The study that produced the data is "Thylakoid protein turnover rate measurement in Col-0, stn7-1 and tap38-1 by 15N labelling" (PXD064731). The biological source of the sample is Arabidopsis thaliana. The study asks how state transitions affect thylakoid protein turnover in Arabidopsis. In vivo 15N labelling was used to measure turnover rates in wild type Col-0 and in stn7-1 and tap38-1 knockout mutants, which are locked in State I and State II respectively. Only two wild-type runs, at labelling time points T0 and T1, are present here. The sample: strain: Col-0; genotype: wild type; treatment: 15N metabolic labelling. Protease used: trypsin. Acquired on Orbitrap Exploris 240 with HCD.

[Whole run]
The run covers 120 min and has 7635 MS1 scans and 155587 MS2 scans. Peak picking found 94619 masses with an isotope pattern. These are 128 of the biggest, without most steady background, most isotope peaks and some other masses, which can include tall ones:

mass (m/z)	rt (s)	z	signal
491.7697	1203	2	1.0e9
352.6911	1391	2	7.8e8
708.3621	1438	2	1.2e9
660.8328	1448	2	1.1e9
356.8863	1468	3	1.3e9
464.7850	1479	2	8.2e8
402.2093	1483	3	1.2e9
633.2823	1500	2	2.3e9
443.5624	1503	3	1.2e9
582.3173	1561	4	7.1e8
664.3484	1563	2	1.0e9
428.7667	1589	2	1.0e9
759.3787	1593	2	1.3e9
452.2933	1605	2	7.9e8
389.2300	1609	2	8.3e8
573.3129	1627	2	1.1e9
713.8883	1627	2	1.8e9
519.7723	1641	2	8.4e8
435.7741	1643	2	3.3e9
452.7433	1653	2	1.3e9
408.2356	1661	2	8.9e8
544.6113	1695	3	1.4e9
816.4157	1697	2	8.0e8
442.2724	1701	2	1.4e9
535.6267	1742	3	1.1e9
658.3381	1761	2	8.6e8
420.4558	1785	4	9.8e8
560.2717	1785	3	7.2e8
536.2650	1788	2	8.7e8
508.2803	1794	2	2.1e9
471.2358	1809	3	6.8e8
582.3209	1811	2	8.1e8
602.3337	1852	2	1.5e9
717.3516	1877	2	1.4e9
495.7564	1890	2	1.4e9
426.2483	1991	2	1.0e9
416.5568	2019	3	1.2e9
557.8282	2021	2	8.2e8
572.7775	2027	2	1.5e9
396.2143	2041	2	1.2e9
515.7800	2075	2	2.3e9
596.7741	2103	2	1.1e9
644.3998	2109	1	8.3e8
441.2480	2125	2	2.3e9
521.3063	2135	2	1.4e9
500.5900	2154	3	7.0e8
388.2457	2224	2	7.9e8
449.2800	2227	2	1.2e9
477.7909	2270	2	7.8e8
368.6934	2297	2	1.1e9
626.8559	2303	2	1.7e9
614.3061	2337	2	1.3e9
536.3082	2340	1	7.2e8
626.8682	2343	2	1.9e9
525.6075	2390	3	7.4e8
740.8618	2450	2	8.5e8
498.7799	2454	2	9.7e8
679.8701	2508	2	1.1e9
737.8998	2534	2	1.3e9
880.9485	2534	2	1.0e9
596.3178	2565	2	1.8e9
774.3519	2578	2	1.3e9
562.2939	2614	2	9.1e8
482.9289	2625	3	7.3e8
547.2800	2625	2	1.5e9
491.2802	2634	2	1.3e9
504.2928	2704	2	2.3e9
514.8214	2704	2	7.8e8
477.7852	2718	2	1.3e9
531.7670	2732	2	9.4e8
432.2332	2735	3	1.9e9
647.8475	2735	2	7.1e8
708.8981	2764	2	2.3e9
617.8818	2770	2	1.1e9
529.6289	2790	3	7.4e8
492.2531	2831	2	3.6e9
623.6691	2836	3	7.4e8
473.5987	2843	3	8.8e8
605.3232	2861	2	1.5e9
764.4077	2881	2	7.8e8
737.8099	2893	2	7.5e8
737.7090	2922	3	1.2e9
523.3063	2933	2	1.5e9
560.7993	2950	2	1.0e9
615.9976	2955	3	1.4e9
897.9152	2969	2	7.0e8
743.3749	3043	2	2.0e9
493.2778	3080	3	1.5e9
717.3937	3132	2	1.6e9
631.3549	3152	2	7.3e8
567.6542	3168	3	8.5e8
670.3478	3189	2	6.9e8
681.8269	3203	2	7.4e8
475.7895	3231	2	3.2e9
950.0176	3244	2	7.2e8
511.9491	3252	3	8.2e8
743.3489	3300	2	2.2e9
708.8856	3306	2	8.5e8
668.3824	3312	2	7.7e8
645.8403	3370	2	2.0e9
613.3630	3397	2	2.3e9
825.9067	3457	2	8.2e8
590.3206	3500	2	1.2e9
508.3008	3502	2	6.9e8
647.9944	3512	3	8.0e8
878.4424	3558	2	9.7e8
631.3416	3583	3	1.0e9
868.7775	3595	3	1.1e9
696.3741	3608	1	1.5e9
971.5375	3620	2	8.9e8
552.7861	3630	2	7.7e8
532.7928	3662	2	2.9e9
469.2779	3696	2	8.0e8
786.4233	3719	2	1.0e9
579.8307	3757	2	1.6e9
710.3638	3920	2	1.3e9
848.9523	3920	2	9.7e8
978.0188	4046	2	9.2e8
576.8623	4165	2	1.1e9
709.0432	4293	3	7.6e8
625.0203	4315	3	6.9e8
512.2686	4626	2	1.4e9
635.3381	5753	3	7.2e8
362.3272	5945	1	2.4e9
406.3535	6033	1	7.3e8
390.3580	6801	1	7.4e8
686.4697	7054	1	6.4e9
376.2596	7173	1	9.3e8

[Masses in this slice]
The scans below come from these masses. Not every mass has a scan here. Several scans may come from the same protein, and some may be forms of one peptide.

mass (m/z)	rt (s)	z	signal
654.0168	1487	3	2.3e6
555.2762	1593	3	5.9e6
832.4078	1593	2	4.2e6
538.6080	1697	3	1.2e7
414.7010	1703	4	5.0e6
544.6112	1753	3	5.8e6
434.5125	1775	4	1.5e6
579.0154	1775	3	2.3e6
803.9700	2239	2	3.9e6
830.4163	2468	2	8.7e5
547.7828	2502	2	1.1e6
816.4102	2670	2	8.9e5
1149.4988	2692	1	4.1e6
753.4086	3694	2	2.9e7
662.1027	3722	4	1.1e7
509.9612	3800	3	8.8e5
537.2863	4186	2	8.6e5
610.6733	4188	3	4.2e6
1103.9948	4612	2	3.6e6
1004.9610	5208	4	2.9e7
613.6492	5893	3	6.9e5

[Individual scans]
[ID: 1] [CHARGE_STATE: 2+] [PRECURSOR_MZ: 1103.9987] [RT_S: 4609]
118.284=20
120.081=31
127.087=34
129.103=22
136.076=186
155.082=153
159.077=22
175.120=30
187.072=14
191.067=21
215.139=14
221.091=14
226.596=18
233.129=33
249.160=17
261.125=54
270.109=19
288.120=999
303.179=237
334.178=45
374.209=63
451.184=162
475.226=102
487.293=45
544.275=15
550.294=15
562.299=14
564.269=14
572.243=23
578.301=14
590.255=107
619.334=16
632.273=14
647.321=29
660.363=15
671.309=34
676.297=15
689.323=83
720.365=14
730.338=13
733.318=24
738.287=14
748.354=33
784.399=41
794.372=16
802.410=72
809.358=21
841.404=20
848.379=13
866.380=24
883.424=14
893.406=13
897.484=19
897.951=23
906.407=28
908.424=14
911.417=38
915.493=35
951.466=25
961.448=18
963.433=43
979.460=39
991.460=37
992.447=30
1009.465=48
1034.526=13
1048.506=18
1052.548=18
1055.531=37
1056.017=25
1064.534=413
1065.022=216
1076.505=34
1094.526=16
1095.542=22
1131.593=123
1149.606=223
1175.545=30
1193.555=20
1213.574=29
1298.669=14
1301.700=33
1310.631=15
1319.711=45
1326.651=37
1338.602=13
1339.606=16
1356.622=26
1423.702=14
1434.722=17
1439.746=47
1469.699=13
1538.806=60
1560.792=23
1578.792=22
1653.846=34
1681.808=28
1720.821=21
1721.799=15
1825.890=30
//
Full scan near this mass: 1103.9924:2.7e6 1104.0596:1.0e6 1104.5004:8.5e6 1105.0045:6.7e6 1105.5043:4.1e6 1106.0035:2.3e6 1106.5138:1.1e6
Proposed sequence: YLGPFSENTPSYLTGEYPGD
Assignment confidence: almost certain
Other contenders: none
Protein: Chlorophyll a-b binding protein 2.2, chloroplastic (LHCB2.2, Q9S7J7) (or a close relative)
Peaks accounted for: imm F at 120.081, imm Y at 136.076, y2 at 191.067, a2 at 249.160, y3-H2O at 270.109, y3 at 288.120, b3 at 334.178, y4 at 451.184, b5 at 578.301, b6-H2O at 647.321, internal PFSENT at 676.297, b7 at 794.372, b8 at 908.424, b9-H2O at 991.460, b9-NH3 at 992.447, b9 at 1009.465, b11-H2O at 1175.545, b11 at 1193.555, b12-H2O at 1338.602, b12-NH3 at 1339.606, b12 at 1356.622, b13 at 1469.699

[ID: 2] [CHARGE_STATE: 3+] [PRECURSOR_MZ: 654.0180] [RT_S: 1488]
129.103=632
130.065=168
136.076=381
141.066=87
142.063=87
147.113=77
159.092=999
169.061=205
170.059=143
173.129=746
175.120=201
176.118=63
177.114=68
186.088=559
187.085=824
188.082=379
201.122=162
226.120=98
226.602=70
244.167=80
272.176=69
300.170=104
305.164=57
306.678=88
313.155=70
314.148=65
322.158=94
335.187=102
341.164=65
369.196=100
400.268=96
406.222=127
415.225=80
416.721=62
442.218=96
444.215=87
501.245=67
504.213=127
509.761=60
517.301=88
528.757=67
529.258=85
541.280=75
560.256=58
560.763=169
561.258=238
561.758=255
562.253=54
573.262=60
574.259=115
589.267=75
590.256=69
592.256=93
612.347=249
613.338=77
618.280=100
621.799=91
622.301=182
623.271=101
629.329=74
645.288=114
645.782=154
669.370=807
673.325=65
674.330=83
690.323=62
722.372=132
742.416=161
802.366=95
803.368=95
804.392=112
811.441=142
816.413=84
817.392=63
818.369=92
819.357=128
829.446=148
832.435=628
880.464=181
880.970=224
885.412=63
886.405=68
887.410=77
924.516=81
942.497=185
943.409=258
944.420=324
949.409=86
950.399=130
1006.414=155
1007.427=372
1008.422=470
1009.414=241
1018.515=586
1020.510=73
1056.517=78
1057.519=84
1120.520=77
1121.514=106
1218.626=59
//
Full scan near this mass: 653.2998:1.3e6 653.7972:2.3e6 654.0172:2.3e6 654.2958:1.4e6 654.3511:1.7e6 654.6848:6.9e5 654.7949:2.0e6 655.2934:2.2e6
Proposed sequence: TVKSTPQSIWYGPDRPK
Assignment confidence: almost certain
Other contenders: none
Protein: Chlorophyll a-b binding protein 2.2, chloroplastic (LHCB2.2, Q9S7J7) (or a close relative)
Peaks accounted for: y1-H2O at 129.103, imm Y at 136.076, y1 at 147.113, imm W at 159.092, a2 at 173.129, b2 at 201.122, y2 at 244.167, y5²⁺ at 306.678, internal PQS at 313.155, y6²⁺ at 335.187, y3 at 400.268, b8-H2O²⁺ at 406.222, b8²⁺ at 415.225, y7²⁺ at 416.721, y8-NH3²⁺ at 501.245, y8²⁺ at 509.761, b5 at 517.301, y5 at 612.347, y6 at 669.370, y12²⁺ at 722.372, b7 at 742.416, b8-H2O at 811.441, y14²⁺ at 816.413, b8 at 829.446, y7 at 832.435, y15²⁺ at 880.464, y15²⁺ isotope at 880.970, b9-H2O at 924.516, y8 at 1018.515, y10 at 1218.626

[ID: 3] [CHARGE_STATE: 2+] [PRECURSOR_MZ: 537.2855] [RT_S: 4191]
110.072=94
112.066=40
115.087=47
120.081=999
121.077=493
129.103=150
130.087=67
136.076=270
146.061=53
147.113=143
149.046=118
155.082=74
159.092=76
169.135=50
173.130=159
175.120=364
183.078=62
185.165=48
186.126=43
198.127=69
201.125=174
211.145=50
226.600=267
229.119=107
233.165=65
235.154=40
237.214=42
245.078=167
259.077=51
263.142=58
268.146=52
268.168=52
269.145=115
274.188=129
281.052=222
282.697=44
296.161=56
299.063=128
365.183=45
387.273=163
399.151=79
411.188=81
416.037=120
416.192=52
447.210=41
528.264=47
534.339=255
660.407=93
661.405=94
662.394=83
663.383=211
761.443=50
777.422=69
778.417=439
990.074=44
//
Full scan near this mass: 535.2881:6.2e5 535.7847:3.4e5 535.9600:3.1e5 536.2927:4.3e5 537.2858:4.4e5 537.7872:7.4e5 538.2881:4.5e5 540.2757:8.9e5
Proposed sequence: [-17.0265]-QAIDEFLVR
Assignment confidence: almost certain
Other contenders: none
Protein: Uncharacterized protein (At2g23390, A0A178W2B7)
Peaks accounted for: imm F at 120.081, a2 at 155.082, y1 at 175.120, b2 at 183.078, internal ID-CO at 201.125, internal ID at 229.119, internal DE at 245.078, a3 at 268.168, y2 at 274.188, b3 at 296.161, y3 at 387.273, b4 at 411.188, y4 at 534.339, y5 at 663.383, y6 at 778.417

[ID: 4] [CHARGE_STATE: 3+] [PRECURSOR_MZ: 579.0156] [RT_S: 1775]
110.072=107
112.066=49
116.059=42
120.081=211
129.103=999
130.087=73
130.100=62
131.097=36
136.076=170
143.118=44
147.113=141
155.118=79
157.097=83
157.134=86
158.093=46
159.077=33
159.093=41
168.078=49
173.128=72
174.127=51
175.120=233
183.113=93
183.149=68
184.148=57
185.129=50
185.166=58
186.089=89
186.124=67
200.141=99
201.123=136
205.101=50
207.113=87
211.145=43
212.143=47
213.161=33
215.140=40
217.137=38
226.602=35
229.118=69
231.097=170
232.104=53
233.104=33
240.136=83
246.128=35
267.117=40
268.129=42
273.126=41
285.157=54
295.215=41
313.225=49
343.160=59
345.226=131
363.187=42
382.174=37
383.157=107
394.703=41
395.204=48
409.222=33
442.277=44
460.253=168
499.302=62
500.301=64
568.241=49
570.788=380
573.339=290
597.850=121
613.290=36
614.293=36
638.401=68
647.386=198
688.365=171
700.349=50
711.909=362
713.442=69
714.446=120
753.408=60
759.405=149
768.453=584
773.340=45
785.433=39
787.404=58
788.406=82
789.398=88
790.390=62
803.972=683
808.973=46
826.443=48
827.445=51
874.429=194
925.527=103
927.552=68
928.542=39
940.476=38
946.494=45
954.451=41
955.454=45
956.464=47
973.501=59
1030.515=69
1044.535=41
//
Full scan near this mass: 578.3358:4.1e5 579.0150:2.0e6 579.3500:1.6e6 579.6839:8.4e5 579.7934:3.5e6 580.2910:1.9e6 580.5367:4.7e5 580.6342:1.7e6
Proposed sequence: KAIEVAETVRPVPGLR
Assignment confidence: almost certain
Other contenders: none
Protein: Large ribosomal subunit protein bL19cy (At5g47190, Q8RXX5)
Peaks accounted for: y1-NH3 at 158.093, y1 at 175.120, b2-NH3 at 183.113, b2 at 200.141, b3-H2O at 295.215, b3 at 313.225, y3 at 345.226, y4 at 442.277, precursor-NH3³⁺ at 573.339, b11²⁺ at 597.850, y6 at 638.401, b12²⁺ at 647.386, y13²⁺ at 711.909, y14²⁺ at 768.453, y15²⁺ at 803.972

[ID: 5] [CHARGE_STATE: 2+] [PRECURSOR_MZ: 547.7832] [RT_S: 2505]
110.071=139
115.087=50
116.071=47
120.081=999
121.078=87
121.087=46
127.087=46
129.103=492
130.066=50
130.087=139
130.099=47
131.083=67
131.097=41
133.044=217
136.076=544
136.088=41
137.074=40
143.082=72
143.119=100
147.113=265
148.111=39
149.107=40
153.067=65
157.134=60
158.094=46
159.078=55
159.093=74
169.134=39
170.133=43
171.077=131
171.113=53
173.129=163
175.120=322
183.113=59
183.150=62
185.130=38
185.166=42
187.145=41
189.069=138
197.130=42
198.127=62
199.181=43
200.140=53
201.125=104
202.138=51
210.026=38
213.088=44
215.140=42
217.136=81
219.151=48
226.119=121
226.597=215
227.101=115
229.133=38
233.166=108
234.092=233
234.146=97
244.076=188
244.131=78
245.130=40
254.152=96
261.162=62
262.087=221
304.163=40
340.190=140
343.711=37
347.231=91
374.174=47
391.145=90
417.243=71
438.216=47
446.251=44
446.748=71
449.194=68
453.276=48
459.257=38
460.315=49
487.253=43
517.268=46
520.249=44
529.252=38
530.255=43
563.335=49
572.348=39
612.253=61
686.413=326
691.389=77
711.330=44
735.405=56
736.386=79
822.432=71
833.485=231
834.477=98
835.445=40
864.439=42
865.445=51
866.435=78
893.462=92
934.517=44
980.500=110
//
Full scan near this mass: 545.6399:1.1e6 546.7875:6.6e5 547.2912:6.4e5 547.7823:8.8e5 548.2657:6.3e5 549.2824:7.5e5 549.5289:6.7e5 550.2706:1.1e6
Proposed sequence: C[+57.0215]TFPEILSK
Assignment confidence: almost certain
Other contenders: none
Protein: Chlorophyll a-b binding protein 2.2, chloroplastic (LHCB2.2, Q9S7J7) (or a close relative)
Peaks accounted for: imm F at 120.081, y1-H2O at 129.103, y1-NH3 at 130.087, a1 at 133.044, y1 at 147.113, a2 at 234.092, y2 at 234.146, b2-H2O at 244.076, b2 at 262.087, internal PEI at 340.190, y6²⁺ at 343.711, y3 at 347.231, internal FPE at 374.174, b3-H2O at 391.145, y7²⁺ at 417.243, internal PEIL at 453.276, y8-NH3²⁺ at 459.257, y4 at 460.315, y6 at 686.413, y7 at 833.485

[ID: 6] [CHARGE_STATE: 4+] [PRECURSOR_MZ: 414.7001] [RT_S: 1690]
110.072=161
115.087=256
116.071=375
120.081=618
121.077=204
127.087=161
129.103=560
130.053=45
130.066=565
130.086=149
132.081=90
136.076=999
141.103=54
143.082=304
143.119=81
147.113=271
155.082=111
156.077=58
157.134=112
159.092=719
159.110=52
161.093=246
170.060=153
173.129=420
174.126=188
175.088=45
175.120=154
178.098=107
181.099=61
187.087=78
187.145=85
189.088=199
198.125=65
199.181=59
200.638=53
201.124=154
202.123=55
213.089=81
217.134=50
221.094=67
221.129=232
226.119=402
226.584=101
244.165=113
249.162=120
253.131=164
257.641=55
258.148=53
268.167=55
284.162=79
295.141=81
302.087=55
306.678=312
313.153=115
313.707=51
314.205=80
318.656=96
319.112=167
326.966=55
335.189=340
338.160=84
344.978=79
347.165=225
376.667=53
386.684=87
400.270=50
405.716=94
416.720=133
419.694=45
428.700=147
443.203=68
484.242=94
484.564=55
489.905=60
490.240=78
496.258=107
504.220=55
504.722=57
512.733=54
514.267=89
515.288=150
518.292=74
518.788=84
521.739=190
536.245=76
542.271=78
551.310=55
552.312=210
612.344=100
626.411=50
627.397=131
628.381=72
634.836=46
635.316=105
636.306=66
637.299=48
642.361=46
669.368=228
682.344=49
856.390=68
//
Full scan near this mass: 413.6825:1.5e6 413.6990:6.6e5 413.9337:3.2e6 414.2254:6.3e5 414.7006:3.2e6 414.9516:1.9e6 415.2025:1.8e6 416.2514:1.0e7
Proposed sequence: unassigned

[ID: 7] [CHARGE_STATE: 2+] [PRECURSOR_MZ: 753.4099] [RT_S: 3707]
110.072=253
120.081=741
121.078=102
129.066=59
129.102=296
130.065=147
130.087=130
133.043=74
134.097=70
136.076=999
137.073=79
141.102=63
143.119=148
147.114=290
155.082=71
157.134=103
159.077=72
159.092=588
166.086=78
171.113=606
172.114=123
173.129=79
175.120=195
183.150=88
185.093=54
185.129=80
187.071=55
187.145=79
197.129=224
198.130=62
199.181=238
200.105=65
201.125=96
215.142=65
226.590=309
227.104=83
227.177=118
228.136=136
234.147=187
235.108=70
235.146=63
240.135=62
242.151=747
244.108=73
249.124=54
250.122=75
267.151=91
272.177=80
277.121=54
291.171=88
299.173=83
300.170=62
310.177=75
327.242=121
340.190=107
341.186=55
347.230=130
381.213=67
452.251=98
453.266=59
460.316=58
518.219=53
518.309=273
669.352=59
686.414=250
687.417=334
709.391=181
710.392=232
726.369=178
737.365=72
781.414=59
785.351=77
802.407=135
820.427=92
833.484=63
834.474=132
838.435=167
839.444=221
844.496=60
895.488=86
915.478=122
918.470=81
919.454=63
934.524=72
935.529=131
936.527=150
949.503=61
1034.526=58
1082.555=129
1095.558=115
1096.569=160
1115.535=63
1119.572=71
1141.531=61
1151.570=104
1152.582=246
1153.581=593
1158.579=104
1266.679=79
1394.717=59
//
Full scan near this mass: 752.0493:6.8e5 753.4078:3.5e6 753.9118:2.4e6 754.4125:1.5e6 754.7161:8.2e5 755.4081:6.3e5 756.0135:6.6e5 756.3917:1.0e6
Compared with scan 5, this peptide measures about 411.25 Da heavier. Recurring here: scan 5's y1, y2, y3, y4, y6 and y7.
Proposed sequence: LGALGC[+57.0215]TFPEILSK
Assignment confidence: almost certain
Other contenders: none
Protein: Chlorophyll a-b binding protein 2.2, chloroplastic (LHCB2.2, Q9S7J7) (or a close relative)
Peaks accounted for: imm F at 120.081, y1-H2O at 129.102, y1-NH3 at 130.087, imm C(cam) at 133.043, a2 at 143.119, y1 at 147.114, b2 at 171.113, y2 at 234.147, b3 at 242.151, internal GALG at 299.173, internal PEI at 340.190, y3 at 347.230, y4 at 460.316, y6 at 686.414, b8-H2O at 802.407, y7 at 833.484, y8 at 934.524, y10 at 1151.570
Probably co-isolated: LLGEVNYELNNYEGSIAAYK/3 at m/z 754.05, with b2 at 227.177, y2 at 310.177, y3 at 381.213, y4 at 452.251, y7 at 709.391, y8 at 838.435, y10 at 1115.535

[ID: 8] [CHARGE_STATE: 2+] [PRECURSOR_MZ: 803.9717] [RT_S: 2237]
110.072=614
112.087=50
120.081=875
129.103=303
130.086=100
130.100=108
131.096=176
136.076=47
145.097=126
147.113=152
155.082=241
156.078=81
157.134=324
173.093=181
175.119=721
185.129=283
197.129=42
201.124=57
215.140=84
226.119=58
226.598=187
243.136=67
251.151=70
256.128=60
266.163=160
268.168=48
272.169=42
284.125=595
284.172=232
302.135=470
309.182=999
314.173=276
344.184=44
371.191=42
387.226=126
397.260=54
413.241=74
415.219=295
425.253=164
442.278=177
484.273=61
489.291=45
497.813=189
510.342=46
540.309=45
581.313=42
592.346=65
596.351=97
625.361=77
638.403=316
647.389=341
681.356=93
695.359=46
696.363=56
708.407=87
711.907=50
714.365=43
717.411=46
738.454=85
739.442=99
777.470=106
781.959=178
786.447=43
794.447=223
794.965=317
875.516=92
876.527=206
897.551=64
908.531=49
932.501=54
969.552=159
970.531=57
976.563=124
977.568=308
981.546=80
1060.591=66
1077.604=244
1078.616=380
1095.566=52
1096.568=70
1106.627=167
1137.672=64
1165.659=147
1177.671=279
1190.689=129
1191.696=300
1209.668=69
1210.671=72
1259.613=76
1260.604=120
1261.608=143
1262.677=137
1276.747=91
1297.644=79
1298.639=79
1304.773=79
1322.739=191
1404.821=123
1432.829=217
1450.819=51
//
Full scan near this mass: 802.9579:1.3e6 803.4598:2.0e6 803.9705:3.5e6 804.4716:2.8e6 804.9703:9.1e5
Against scan 4, the neutral mass is about 128.10 Da lighter. Shared peaks include scan 4's y1, y4, y6 and y13²⁺. Moved by the same mass: that scan's b3 to 185.129 (b2 here).
Proposed sequence: AIEVAETVRPVPGLR
Assignment confidence: almost certain
Other contenders: none
Protein: Large ribosomal subunit protein bL19cy (At5g47190, Q8RXX5)
Peaks accounted for: imm R-NH3 at 112.087, a2 at 157.134, y1 at 175.119, b2 at 185.129, internal PGL at 268.168, internal AET-H2O at 284.125, internal AET at 302.135, b3 at 314.173, b4 at 413.241, y4-NH3 at 425.253, y4 at 442.278, b5 at 484.273, y9-NH3²⁺ at 489.291, y9²⁺ at 497.813, y6 at 638.403, y12²⁺ at 647.389, b7-H2O at 696.363, b14-NH3²⁺ at 708.407, y13²⁺ at 711.907, b7 at 714.365, y7-NH3 at 777.470, precursor-H2O²⁺ at 794.965, b9 at 969.552, y10-NH3 at 1106.627, a11 at 1137.672, b11 at 1165.659, y11-NH3 at 1177.671, y12-NH3 at 1276.747, y13-H2O at 1404.821, b14 at 1432.829

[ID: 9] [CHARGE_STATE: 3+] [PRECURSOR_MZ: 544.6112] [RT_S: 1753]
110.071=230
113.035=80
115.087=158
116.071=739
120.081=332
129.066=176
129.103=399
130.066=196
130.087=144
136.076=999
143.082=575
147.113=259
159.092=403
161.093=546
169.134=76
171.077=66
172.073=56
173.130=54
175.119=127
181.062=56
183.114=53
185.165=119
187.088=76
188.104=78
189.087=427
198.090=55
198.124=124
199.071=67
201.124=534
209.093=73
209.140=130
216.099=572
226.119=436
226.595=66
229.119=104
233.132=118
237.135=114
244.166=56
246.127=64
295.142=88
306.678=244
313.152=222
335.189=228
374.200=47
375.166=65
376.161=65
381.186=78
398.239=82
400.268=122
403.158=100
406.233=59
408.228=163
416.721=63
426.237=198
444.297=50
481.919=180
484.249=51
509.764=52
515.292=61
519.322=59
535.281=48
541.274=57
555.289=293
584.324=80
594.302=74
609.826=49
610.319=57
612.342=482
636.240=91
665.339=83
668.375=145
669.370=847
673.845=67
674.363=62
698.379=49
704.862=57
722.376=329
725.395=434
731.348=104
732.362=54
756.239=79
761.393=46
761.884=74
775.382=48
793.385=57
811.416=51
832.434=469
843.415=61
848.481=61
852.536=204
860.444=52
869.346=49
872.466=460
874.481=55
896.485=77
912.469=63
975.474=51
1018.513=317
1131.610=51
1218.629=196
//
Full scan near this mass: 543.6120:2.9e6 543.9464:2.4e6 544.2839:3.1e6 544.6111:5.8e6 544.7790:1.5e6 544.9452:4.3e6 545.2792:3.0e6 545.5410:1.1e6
Compared with scan 2, this peptide measures about 328.22 Da lighter. The peaks in common include scan 2's y6, y6²⁺, y7, y7²⁺, y8, y8²⁺, y10 and y12²⁺.
Proposed sequence: STPQSIWYGPDRPK
Assignment confidence: almost certain
Other contenders: none
Protein: Chlorophyll a-b binding protein 2.2, chloroplastic (LHCB2.2, Q9S7J7) (or a close relative)
Peaks accounted for: y1-H2O at 129.103, y1-NH3 at 130.087, imm Y at 136.076, y1 at 147.113, imm W at 159.092, a2 at 161.093, b2-H2O at 171.077, b2 at 189.087, y2 at 244.166, internal PQS-H2O at 295.142, y5²⁺ at 306.678, internal PQS at 313.152, y6²⁺ at 335.189, y3 at 400.268, y7²⁺ at 416.721, internal PQSI at 426.237, y12³⁺ at 481.919, y8²⁺ at 509.764, y4 at 515.292, y11-NH3²⁺ at 665.339, y6 at 669.370, y11²⁺ at 673.845, y12²⁺ at 722.376, internal PQSIWY at 775.382, y7 at 832.434, y8 at 1018.513, y10 at 1218.629

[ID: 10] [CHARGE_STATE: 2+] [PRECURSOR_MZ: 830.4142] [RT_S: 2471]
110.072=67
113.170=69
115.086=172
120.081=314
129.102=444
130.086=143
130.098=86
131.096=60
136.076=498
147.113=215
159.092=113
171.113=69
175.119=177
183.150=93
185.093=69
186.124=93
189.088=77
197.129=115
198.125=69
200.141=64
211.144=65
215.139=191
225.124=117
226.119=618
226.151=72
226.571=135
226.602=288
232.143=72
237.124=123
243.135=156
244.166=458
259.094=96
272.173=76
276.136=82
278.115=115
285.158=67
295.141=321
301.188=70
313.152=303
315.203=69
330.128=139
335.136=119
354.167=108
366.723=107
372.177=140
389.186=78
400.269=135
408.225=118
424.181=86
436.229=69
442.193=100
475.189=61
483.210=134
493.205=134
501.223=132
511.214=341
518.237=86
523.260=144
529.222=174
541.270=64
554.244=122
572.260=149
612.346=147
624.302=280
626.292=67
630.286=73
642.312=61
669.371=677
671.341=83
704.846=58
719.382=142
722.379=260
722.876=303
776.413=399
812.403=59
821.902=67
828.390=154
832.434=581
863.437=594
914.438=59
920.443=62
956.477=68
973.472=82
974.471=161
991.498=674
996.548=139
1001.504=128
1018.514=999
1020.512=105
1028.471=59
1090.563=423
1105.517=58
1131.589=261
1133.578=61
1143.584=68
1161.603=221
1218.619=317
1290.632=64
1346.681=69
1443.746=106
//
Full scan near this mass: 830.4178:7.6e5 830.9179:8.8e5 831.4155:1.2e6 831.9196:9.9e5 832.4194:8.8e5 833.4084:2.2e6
Compared with scan 9, the neutral mass is about 28.00 Da heavier. Recurring here: that scan's y1, y2, y3, y6, y7, y8, y10 and y12²⁺.
Proposed sequence: [+27.9949]-STPQSIWYGPDRPK
Assignment confidence: highly likely
Other contenders: S[+27.9949]TPQSIWYGPDRPK (less likely)
Same sequence; the site is what is uncertain.
Protein: Chlorophyll a-b binding protein 2.2, chloroplastic (LHCB2.2, Q9S7J7) (or a close relative)
Peaks accounted for (top candidate): y1-H2O at 129.102, y1-NH3 at 130.086, imm Y at 136.076, y1 at 147.113, imm W at 159.092, a2 at 189.088, y2 at 244.166, internal PQS-H2O at 295.141, internal PQS at 313.152, y3 at 400.269, b4-H2O at 424.181, b4 at 442.193, b5-H2O at 511.214, b5 at 529.222, y5 at 612.346, b6-H2O at 624.302, b6 at 642.312, y6 at 669.371, y12²⁺ at 722.379, y12²⁺ isotope at 722.876, precursor-NH3²⁺ at 821.902, b7 at 828.390, y7 at 832.434, y8-NH3 at 1001.504, y8 at 1018.514, y9 at 1131.589, y10 at 1218.619, y11 at 1346.681, y12 at 1443.746

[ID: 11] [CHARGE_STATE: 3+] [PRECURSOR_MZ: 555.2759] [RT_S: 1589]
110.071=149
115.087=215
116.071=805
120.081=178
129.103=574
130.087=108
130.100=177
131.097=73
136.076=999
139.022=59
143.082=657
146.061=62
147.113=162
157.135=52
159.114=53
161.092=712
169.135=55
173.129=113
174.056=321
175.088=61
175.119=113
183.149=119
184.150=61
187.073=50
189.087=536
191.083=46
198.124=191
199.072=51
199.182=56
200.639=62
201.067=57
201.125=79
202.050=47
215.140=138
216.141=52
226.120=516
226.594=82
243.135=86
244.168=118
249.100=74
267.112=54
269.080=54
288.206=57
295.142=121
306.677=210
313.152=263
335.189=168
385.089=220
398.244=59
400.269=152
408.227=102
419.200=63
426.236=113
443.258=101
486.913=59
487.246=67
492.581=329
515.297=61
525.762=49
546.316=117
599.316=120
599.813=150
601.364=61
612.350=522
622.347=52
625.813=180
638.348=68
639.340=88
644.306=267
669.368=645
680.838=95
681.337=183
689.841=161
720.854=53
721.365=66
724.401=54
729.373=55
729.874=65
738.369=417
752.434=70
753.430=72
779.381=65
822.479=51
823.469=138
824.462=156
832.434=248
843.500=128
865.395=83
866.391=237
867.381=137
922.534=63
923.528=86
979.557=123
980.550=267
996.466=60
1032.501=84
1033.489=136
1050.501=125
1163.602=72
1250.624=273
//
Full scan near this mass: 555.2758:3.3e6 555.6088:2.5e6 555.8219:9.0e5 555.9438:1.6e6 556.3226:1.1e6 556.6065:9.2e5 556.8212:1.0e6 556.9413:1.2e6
Compared with scan 9, the neutral mass is about 31.99 Da heavier. Recurring here: that scan's y1, y2, y3, y4, y5²⁺, y6, y6²⁺ and y7. Moved by the same mass, divided by the ion's charge: scan 9's y8 to 1050.501, y8²⁺ to 525.762, y10 to 1250.624, y11²⁺ to 689.841, y12²⁺ to 738.369.
Proposed sequence: STPQSIW[+31.9898]YGPDRPK
Assignment confidence: highly likely
Other contenders: none
Protein: Chlorophyll a-b binding protein 2.2, chloroplastic (LHCB2.2, Q9S7J7) (or a close relative)
Peaks accounted for: y1-H2O at 129.103, y1-NH3 at 130.087, imm Y at 136.076, y1 at 147.113, a2 at 161.092, b2 at 189.087, y3²⁺ at 200.639, y2 at 244.168, internal PQS-H2O at 295.142, y5²⁺ at 306.677, internal PQS at 313.152, y6²⁺ at 335.189, y3 at 400.269, internal PQSI at 426.236, y12³⁺ at 492.581, y4 at 515.297, y8²⁺ at 525.762, y5 at 612.350, y10²⁺ at 625.813, internal PQSIW[+31.9898] at 644.306, y6 at 669.368, y11-H2O²⁺ at 680.838, y11-NH3²⁺ at 681.337, y11²⁺ at 689.841, y12-H2O²⁺ at 729.373, y12-H2O²⁺ isotope at 729.874, y12²⁺ at 738.369, y7 at 832.434, y8-H2O at 1032.501, y8-NH3 at 1033.489, y8 at 1050.501, y9 at 1163.602, y10 at 1250.624

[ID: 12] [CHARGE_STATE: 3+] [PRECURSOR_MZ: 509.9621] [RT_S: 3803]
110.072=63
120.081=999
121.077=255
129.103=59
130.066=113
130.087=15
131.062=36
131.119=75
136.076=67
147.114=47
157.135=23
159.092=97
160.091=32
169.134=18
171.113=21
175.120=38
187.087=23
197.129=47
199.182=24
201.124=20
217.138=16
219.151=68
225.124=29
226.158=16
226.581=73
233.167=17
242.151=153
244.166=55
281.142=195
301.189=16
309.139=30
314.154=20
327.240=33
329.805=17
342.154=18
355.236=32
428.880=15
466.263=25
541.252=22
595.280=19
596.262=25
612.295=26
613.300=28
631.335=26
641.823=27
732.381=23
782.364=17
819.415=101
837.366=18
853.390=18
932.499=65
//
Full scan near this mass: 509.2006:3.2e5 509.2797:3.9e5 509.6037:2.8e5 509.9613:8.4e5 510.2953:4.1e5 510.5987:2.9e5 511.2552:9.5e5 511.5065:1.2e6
Proposed sequence: LQLGAIISTFTHAR
Assignment confidence: almost certain
Other contenders: none
Protein: Replication factor C subunit 5 (RFC5, Q9CAQ8)
Peaks accounted for: imm H at 110.072, imm F at 120.081, internal LG at 171.113, y1 at 175.120, internal IS at 201.124, b2-NH3 at 225.124, b2 at 242.151, a3 at 327.240, b3 at 355.236, y5 at 631.335, y6 at 732.381, y7 at 819.415, y8 at 932.499

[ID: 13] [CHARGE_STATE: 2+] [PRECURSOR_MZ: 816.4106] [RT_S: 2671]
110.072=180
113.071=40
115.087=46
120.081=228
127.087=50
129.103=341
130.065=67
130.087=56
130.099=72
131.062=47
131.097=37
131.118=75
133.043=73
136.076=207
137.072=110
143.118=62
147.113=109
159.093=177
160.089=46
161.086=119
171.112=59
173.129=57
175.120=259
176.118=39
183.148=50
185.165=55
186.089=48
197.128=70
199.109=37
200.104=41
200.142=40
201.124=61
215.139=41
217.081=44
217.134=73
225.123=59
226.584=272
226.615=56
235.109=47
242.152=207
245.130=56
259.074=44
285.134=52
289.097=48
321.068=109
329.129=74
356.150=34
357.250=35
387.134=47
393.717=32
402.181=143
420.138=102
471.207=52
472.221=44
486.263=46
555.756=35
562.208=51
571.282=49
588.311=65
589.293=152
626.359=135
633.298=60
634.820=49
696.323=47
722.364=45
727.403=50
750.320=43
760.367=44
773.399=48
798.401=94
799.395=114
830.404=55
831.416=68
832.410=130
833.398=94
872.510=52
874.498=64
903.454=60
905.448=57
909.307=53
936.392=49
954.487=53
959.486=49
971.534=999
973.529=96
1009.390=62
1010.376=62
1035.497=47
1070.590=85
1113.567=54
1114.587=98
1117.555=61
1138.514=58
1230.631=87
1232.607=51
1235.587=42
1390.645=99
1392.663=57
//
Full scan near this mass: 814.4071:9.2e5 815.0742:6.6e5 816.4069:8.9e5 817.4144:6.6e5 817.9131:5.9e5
Proposed sequence: LQC[+57.0215]C[+57.0215]VPFTPVTGPR
Assignment confidence: almost certain
Other contenders: none
Protein: Uncharacterized protein (At2g23390, A0A178W2B7)
Peaks accounted for: imm F at 120.081, imm C(cam) at 133.043, y1 at 175.120, b2-NH3 at 225.123, b2 at 242.152, b3 at 402.181, internal C[+57.0215]C[+57.0215]V at 420.138, y9²⁺ at 486.263, b4 at 562.208, y6 at 626.359, y7 at 727.403, y9-NH3 at 954.487, y9 at 971.534, y10 at 1070.590, y11 at 1230.631, y12 at 1390.645

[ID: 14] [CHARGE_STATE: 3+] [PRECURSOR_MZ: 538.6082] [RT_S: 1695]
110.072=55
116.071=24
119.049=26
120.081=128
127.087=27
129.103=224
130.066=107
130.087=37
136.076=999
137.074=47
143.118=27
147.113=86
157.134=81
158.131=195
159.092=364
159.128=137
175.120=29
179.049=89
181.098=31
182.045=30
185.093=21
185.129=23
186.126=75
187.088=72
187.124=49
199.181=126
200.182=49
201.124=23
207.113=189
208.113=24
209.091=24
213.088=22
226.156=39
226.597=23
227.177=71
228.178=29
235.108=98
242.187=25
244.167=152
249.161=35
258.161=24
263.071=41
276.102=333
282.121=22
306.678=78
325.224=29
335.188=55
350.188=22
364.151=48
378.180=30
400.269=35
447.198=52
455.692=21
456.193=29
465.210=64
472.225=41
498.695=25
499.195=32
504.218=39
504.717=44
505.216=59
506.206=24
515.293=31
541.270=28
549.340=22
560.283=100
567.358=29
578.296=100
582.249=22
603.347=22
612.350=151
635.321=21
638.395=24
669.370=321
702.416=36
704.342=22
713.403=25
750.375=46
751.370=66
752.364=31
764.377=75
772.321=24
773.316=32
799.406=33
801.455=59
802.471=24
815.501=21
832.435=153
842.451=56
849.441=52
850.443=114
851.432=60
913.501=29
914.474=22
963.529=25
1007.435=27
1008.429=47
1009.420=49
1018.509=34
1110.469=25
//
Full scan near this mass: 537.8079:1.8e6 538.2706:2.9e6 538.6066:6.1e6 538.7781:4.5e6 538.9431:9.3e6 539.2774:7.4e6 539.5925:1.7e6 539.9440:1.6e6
Against scan 9, the neutral mass is about 18.01 Da lighter. Shared peaks include that scan's y2, y3, y4, y5²⁺, y6, y6²⁺, y7 and y8.
Proposed sequence: ST[-18.0106]PQSIWYGPDRPK
Assignment confidence: about even
Other contenders: S[-18.0106]TPQSIWYGPDRPK (less likely); STPQS[-18.0106]IWYGPDRPK (less likely)
Same sequence; the site is what is uncertain.
Protein: Chlorophyll a-b binding protein 2.2, chloroplastic (LHCB2.2, Q9S7J7) (or a close relative)
Peaks accounted for (top candidate): y1-H2O at 129.103, y1-NH3 at 130.087, imm Y at 136.076, y1 at 147.113, imm W at 159.092, y2-H2O at 226.156, y2 at 244.167, y5²⁺ at 306.678, y6²⁺ at 335.188, b4-H2O at 378.180, y3 at 400.269, b5-H2O at 465.210, y4 at 515.293, b6-H2O at 578.296, y5 at 612.350, y6 at 669.370, b7-H2O at 764.377, y7 at 832.435, y8 at 1018.509

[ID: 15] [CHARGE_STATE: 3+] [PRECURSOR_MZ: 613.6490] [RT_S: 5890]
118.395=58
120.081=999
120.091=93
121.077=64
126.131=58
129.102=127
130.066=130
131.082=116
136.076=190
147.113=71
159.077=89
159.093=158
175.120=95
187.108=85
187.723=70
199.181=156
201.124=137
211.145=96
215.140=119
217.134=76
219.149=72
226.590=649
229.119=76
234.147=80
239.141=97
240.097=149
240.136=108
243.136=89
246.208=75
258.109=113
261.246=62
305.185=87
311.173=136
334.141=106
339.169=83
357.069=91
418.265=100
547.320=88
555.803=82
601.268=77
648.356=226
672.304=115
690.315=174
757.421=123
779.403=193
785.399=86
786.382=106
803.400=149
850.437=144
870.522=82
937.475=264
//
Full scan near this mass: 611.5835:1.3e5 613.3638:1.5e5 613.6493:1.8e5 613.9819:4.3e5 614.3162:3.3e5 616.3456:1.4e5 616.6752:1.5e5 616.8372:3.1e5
Proposed sequence: EQVFDAIVSAMTELASK
Assignment confidence: almost certain
Other contenders: none
Protein: Uncharacterized protein (At2g23390, A0A178W2B7)
Peaks accounted for: imm F at 120.081, y1-H2O at 129.102, internal SA-CO at 131.082, y1 at 147.113, internal SA at 159.077, internal VS at 187.108, y4-NH3²⁺ at 201.124, internal EL-CO at 215.140, y2 at 234.147, b2-H2O at 240.097, internal EL at 243.136, b2 at 258.109, y3 at 305.185, internal FDA at 334.141, b3-H2O at 339.169, y4 at 418.265, y5 at 547.320, b5-H2O at 601.268, y6 at 648.356, b6-H2O at 672.304, b6 at 690.315, y7 at 779.403, b7-H2O at 785.399, b7-NH3 at 786.382, b7 at 803.400, y8 at 850.437, y9 at 937.475

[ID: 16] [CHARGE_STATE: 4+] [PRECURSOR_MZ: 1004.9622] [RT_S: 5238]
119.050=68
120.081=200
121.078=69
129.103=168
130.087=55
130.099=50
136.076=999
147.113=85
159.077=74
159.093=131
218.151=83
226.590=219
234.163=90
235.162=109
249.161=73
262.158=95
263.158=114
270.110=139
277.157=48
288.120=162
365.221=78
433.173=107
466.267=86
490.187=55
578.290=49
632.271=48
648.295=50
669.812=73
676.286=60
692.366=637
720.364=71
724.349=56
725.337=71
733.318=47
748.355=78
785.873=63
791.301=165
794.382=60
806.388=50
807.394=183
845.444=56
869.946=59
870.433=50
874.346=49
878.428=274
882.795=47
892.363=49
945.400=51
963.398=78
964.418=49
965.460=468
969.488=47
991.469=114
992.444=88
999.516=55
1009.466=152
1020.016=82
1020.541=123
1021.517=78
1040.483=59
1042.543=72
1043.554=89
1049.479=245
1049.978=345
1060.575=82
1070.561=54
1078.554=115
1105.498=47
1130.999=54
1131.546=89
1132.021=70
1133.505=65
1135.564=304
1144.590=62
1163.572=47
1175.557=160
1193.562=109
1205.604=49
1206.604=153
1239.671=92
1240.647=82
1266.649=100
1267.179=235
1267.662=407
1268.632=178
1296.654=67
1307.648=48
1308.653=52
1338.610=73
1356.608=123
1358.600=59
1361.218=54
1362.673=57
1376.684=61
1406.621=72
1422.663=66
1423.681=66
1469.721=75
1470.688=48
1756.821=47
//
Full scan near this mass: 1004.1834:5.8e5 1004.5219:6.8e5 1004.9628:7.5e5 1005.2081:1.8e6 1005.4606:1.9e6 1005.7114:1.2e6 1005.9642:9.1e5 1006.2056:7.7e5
Relative to scan 1, this peptide measures about 1809.84 Da heavier. Recurring here: scan 1's b5, b7, b9, b11, b12 and b13.
Proposed sequence: YLGPFSENTPSYLTGEYPGDYGWDTAGLSADPETFAK
Assignment confidence: almost certain
Other contenders: none
Protein: Chlorophyll a-b binding protein 2.2, chloroplastic (LHCB2.2, Q9S7J7) (or a close relative)
Peaks accounted for: imm F at 120.081, y1-H2O at 129.103, y1-NH3 at 130.087, imm Y at 136.076, y1 at 147.113, internal TG at 159.077, imm W at 159.093, y2 at 218.151, a2 at 249.161, internal PGD at 270.110, b2 at 277.157, internal TGE at 288.120, y3 at 365.221, internal YPGD at 433.173, y4 at 466.267, b5 at 578.290, y6 at 692.366, b7 at 794.382, y7 at 807.394, y8 at 878.428, y9 at 965.460, b9-H2O at 991.469, b9-NH3 at 992.444, b9 at 1009.466, y20-H2O²⁺ at 1040.483, y20²⁺ at 1049.479, y20²⁺ isotope at 1049.978, y10 at 1078.554, y21²⁺ at 1130.999, y11 at 1135.564, b11-H2O at 1175.557, b11 at 1193.562, y12 at 1206.604, y13 at 1307.648, y13 isotope at 1308.653, b12-H2O at 1338.610, b12 at 1356.608, y14 at 1422.663, b13 at 1469.721, b16 at 1756.821

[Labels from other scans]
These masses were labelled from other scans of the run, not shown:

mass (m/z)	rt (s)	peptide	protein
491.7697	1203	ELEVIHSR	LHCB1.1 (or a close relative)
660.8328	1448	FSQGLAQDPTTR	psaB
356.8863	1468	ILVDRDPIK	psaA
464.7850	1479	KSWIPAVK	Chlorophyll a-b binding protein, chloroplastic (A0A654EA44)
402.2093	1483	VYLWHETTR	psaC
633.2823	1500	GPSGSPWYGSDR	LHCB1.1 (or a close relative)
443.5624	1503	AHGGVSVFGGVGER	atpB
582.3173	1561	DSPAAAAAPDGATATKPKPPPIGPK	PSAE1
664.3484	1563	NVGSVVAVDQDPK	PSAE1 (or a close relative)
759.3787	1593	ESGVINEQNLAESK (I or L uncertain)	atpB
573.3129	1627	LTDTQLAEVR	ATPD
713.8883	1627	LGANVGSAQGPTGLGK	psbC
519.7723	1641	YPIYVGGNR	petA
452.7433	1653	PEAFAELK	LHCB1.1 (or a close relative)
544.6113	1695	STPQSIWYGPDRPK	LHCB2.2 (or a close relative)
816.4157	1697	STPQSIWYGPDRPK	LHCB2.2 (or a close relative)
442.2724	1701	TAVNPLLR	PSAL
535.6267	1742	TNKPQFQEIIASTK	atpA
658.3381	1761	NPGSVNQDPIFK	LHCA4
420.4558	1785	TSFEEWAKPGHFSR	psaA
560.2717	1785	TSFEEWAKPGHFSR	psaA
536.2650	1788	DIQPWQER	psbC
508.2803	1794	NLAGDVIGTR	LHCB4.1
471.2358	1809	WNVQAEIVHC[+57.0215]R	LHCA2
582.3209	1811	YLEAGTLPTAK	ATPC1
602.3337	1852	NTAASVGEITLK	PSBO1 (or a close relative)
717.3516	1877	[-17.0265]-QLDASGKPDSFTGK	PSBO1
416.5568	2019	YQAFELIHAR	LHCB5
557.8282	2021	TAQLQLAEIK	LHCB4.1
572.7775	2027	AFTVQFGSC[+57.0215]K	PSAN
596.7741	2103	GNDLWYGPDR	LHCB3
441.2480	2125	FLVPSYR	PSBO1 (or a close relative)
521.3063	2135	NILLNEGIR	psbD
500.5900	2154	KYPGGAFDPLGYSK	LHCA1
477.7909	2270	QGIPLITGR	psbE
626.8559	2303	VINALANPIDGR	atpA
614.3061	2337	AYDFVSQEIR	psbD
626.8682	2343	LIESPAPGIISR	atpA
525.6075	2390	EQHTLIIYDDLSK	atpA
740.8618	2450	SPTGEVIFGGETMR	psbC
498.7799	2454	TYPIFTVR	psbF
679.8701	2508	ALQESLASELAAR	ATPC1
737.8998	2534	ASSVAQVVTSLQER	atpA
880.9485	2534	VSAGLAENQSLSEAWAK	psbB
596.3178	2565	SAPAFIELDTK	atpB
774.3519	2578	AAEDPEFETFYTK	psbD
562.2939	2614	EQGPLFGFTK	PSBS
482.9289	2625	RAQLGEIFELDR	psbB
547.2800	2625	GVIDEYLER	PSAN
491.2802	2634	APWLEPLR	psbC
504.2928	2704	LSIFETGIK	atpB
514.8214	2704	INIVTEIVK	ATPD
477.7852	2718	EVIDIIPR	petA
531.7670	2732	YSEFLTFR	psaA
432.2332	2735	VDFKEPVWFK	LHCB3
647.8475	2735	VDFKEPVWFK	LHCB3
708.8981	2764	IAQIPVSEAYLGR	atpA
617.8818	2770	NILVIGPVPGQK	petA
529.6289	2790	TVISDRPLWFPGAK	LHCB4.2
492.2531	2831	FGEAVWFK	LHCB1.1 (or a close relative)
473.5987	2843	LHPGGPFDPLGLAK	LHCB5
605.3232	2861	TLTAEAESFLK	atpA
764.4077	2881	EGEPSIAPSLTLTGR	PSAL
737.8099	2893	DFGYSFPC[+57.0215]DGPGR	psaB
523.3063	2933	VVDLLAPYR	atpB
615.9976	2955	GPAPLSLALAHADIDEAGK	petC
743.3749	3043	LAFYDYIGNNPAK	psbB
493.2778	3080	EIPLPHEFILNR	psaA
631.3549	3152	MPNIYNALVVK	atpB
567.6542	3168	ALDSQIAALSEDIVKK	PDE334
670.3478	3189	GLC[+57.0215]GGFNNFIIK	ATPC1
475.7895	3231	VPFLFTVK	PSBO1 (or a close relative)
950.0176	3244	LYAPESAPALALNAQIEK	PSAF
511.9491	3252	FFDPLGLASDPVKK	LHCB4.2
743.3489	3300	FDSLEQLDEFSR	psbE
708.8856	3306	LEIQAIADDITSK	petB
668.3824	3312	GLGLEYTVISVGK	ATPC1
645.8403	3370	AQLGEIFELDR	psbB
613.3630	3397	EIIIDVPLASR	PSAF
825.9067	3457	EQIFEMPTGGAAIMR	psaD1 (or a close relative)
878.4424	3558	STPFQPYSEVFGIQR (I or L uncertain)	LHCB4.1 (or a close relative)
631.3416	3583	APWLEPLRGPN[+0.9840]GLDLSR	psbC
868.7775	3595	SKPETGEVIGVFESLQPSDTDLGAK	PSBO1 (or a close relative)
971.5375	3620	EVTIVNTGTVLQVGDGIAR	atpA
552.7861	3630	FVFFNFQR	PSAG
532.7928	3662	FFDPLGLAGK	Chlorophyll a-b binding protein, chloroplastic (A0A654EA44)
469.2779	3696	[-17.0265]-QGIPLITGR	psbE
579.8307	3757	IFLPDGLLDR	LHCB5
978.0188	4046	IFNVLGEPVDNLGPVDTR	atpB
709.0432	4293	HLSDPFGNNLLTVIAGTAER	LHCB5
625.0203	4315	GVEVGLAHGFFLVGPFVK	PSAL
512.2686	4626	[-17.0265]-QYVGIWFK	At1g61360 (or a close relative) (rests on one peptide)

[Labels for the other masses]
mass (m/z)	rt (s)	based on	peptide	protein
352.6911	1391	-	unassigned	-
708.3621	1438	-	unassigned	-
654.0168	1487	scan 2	TVKSTPQSIWYGPDRPK	LHCB2.2 (or a close relative)
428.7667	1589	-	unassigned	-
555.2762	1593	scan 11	STPQSIW[+31.9898]YGPDRPK	LHCB2.2 (or a close relative)
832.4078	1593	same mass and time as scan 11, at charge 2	STPQSIW[+31.9898]YGPDRPK	LHCB2.2 (or a close relative)
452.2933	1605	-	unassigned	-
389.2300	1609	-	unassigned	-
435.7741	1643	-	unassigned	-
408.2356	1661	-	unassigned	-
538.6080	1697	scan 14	ST[-18.0106]PQSIWYGPDRPK (site uncertain)	LHCB2.2 (or a close relative)
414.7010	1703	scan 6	unassigned	-
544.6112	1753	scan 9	STPQSIWYGPDRPK	LHCB2.2 (or a close relative)
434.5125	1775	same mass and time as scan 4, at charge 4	KAIEVAETVRPVPGLR	At5g47190
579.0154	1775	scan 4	KAIEVAETVRPVPGLR	At5g47190
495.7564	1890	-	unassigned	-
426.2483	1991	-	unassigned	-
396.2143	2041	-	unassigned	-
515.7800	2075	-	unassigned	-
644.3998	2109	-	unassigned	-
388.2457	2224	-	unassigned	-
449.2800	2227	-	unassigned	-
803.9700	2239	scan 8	AIEVAETVRPVPGLR	At5g47190
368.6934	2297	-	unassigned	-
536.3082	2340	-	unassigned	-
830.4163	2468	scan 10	[+27.9949]-STPQSIWYGPDRPK (site uncertain)	LHCB2.2 (or a close relative)
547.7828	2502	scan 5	C[+57.0215]TFPEILSK	LHCB2.2 (or a close relative)
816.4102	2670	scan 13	LQC[+57.0215]C[+57.0215]VPFTPVTGPR	Uncharacterized protein (A0A178W2B7)
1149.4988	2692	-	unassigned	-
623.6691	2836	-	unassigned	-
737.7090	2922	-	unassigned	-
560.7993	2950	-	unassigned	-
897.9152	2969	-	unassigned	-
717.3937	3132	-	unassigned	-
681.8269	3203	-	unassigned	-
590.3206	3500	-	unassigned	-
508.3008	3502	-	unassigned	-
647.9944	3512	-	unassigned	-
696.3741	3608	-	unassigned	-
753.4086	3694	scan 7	LGALGC[+57.0215]TFPEILSK	LHCB2.2 (or a close relative)
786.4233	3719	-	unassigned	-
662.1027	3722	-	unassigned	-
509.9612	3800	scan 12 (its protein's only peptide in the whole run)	LQLGAIISTFTHAR	RFC5 (rests on one peptide)
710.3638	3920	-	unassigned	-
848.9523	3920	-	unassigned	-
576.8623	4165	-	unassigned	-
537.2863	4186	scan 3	[-17.0265]-QAIDEFLVR	Uncharacterized protein (A0A178W2B7)
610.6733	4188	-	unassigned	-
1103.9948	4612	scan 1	YLGPFSENTPSYLTGEYPGD	LHCB2.2 (or a close relative)
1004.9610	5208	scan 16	YLGPFSENTPSYLTGEYPGDYGWDTAGLSADPETFAK	LHCB2.2 (or a close relative)
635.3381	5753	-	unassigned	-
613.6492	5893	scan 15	EQVFDAIVSAMTELASK	Uncharacterized protein (A0A178W2B7)
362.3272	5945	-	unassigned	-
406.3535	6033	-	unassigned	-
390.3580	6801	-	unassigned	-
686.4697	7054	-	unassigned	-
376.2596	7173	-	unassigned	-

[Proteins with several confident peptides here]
- Scans 1, 2, 5, 7, 9, 10, 11, 14 and 16: 6 peptides of Chlorophyll a-b binding protein 2.2, chloroplastic (LHCB2.2, Q9S7J7). These scans cover residues 40-93 and 107-120 of its 265 residues. Each could also come from a close relative.
- Scans 3, 13 and 15: 3 peptides of Uncharacterized protein (At2g23390, A0A178W2B7). These scans cover residues 186-199, 209-225 and 438-446 of its 469 residues.
- Scans 4 and 8: 2 peptides of Large ribosomal subunit protein bL19cy (At5g47190, Q8RXX5). These scans cover residues 125-140 of its 229 residues.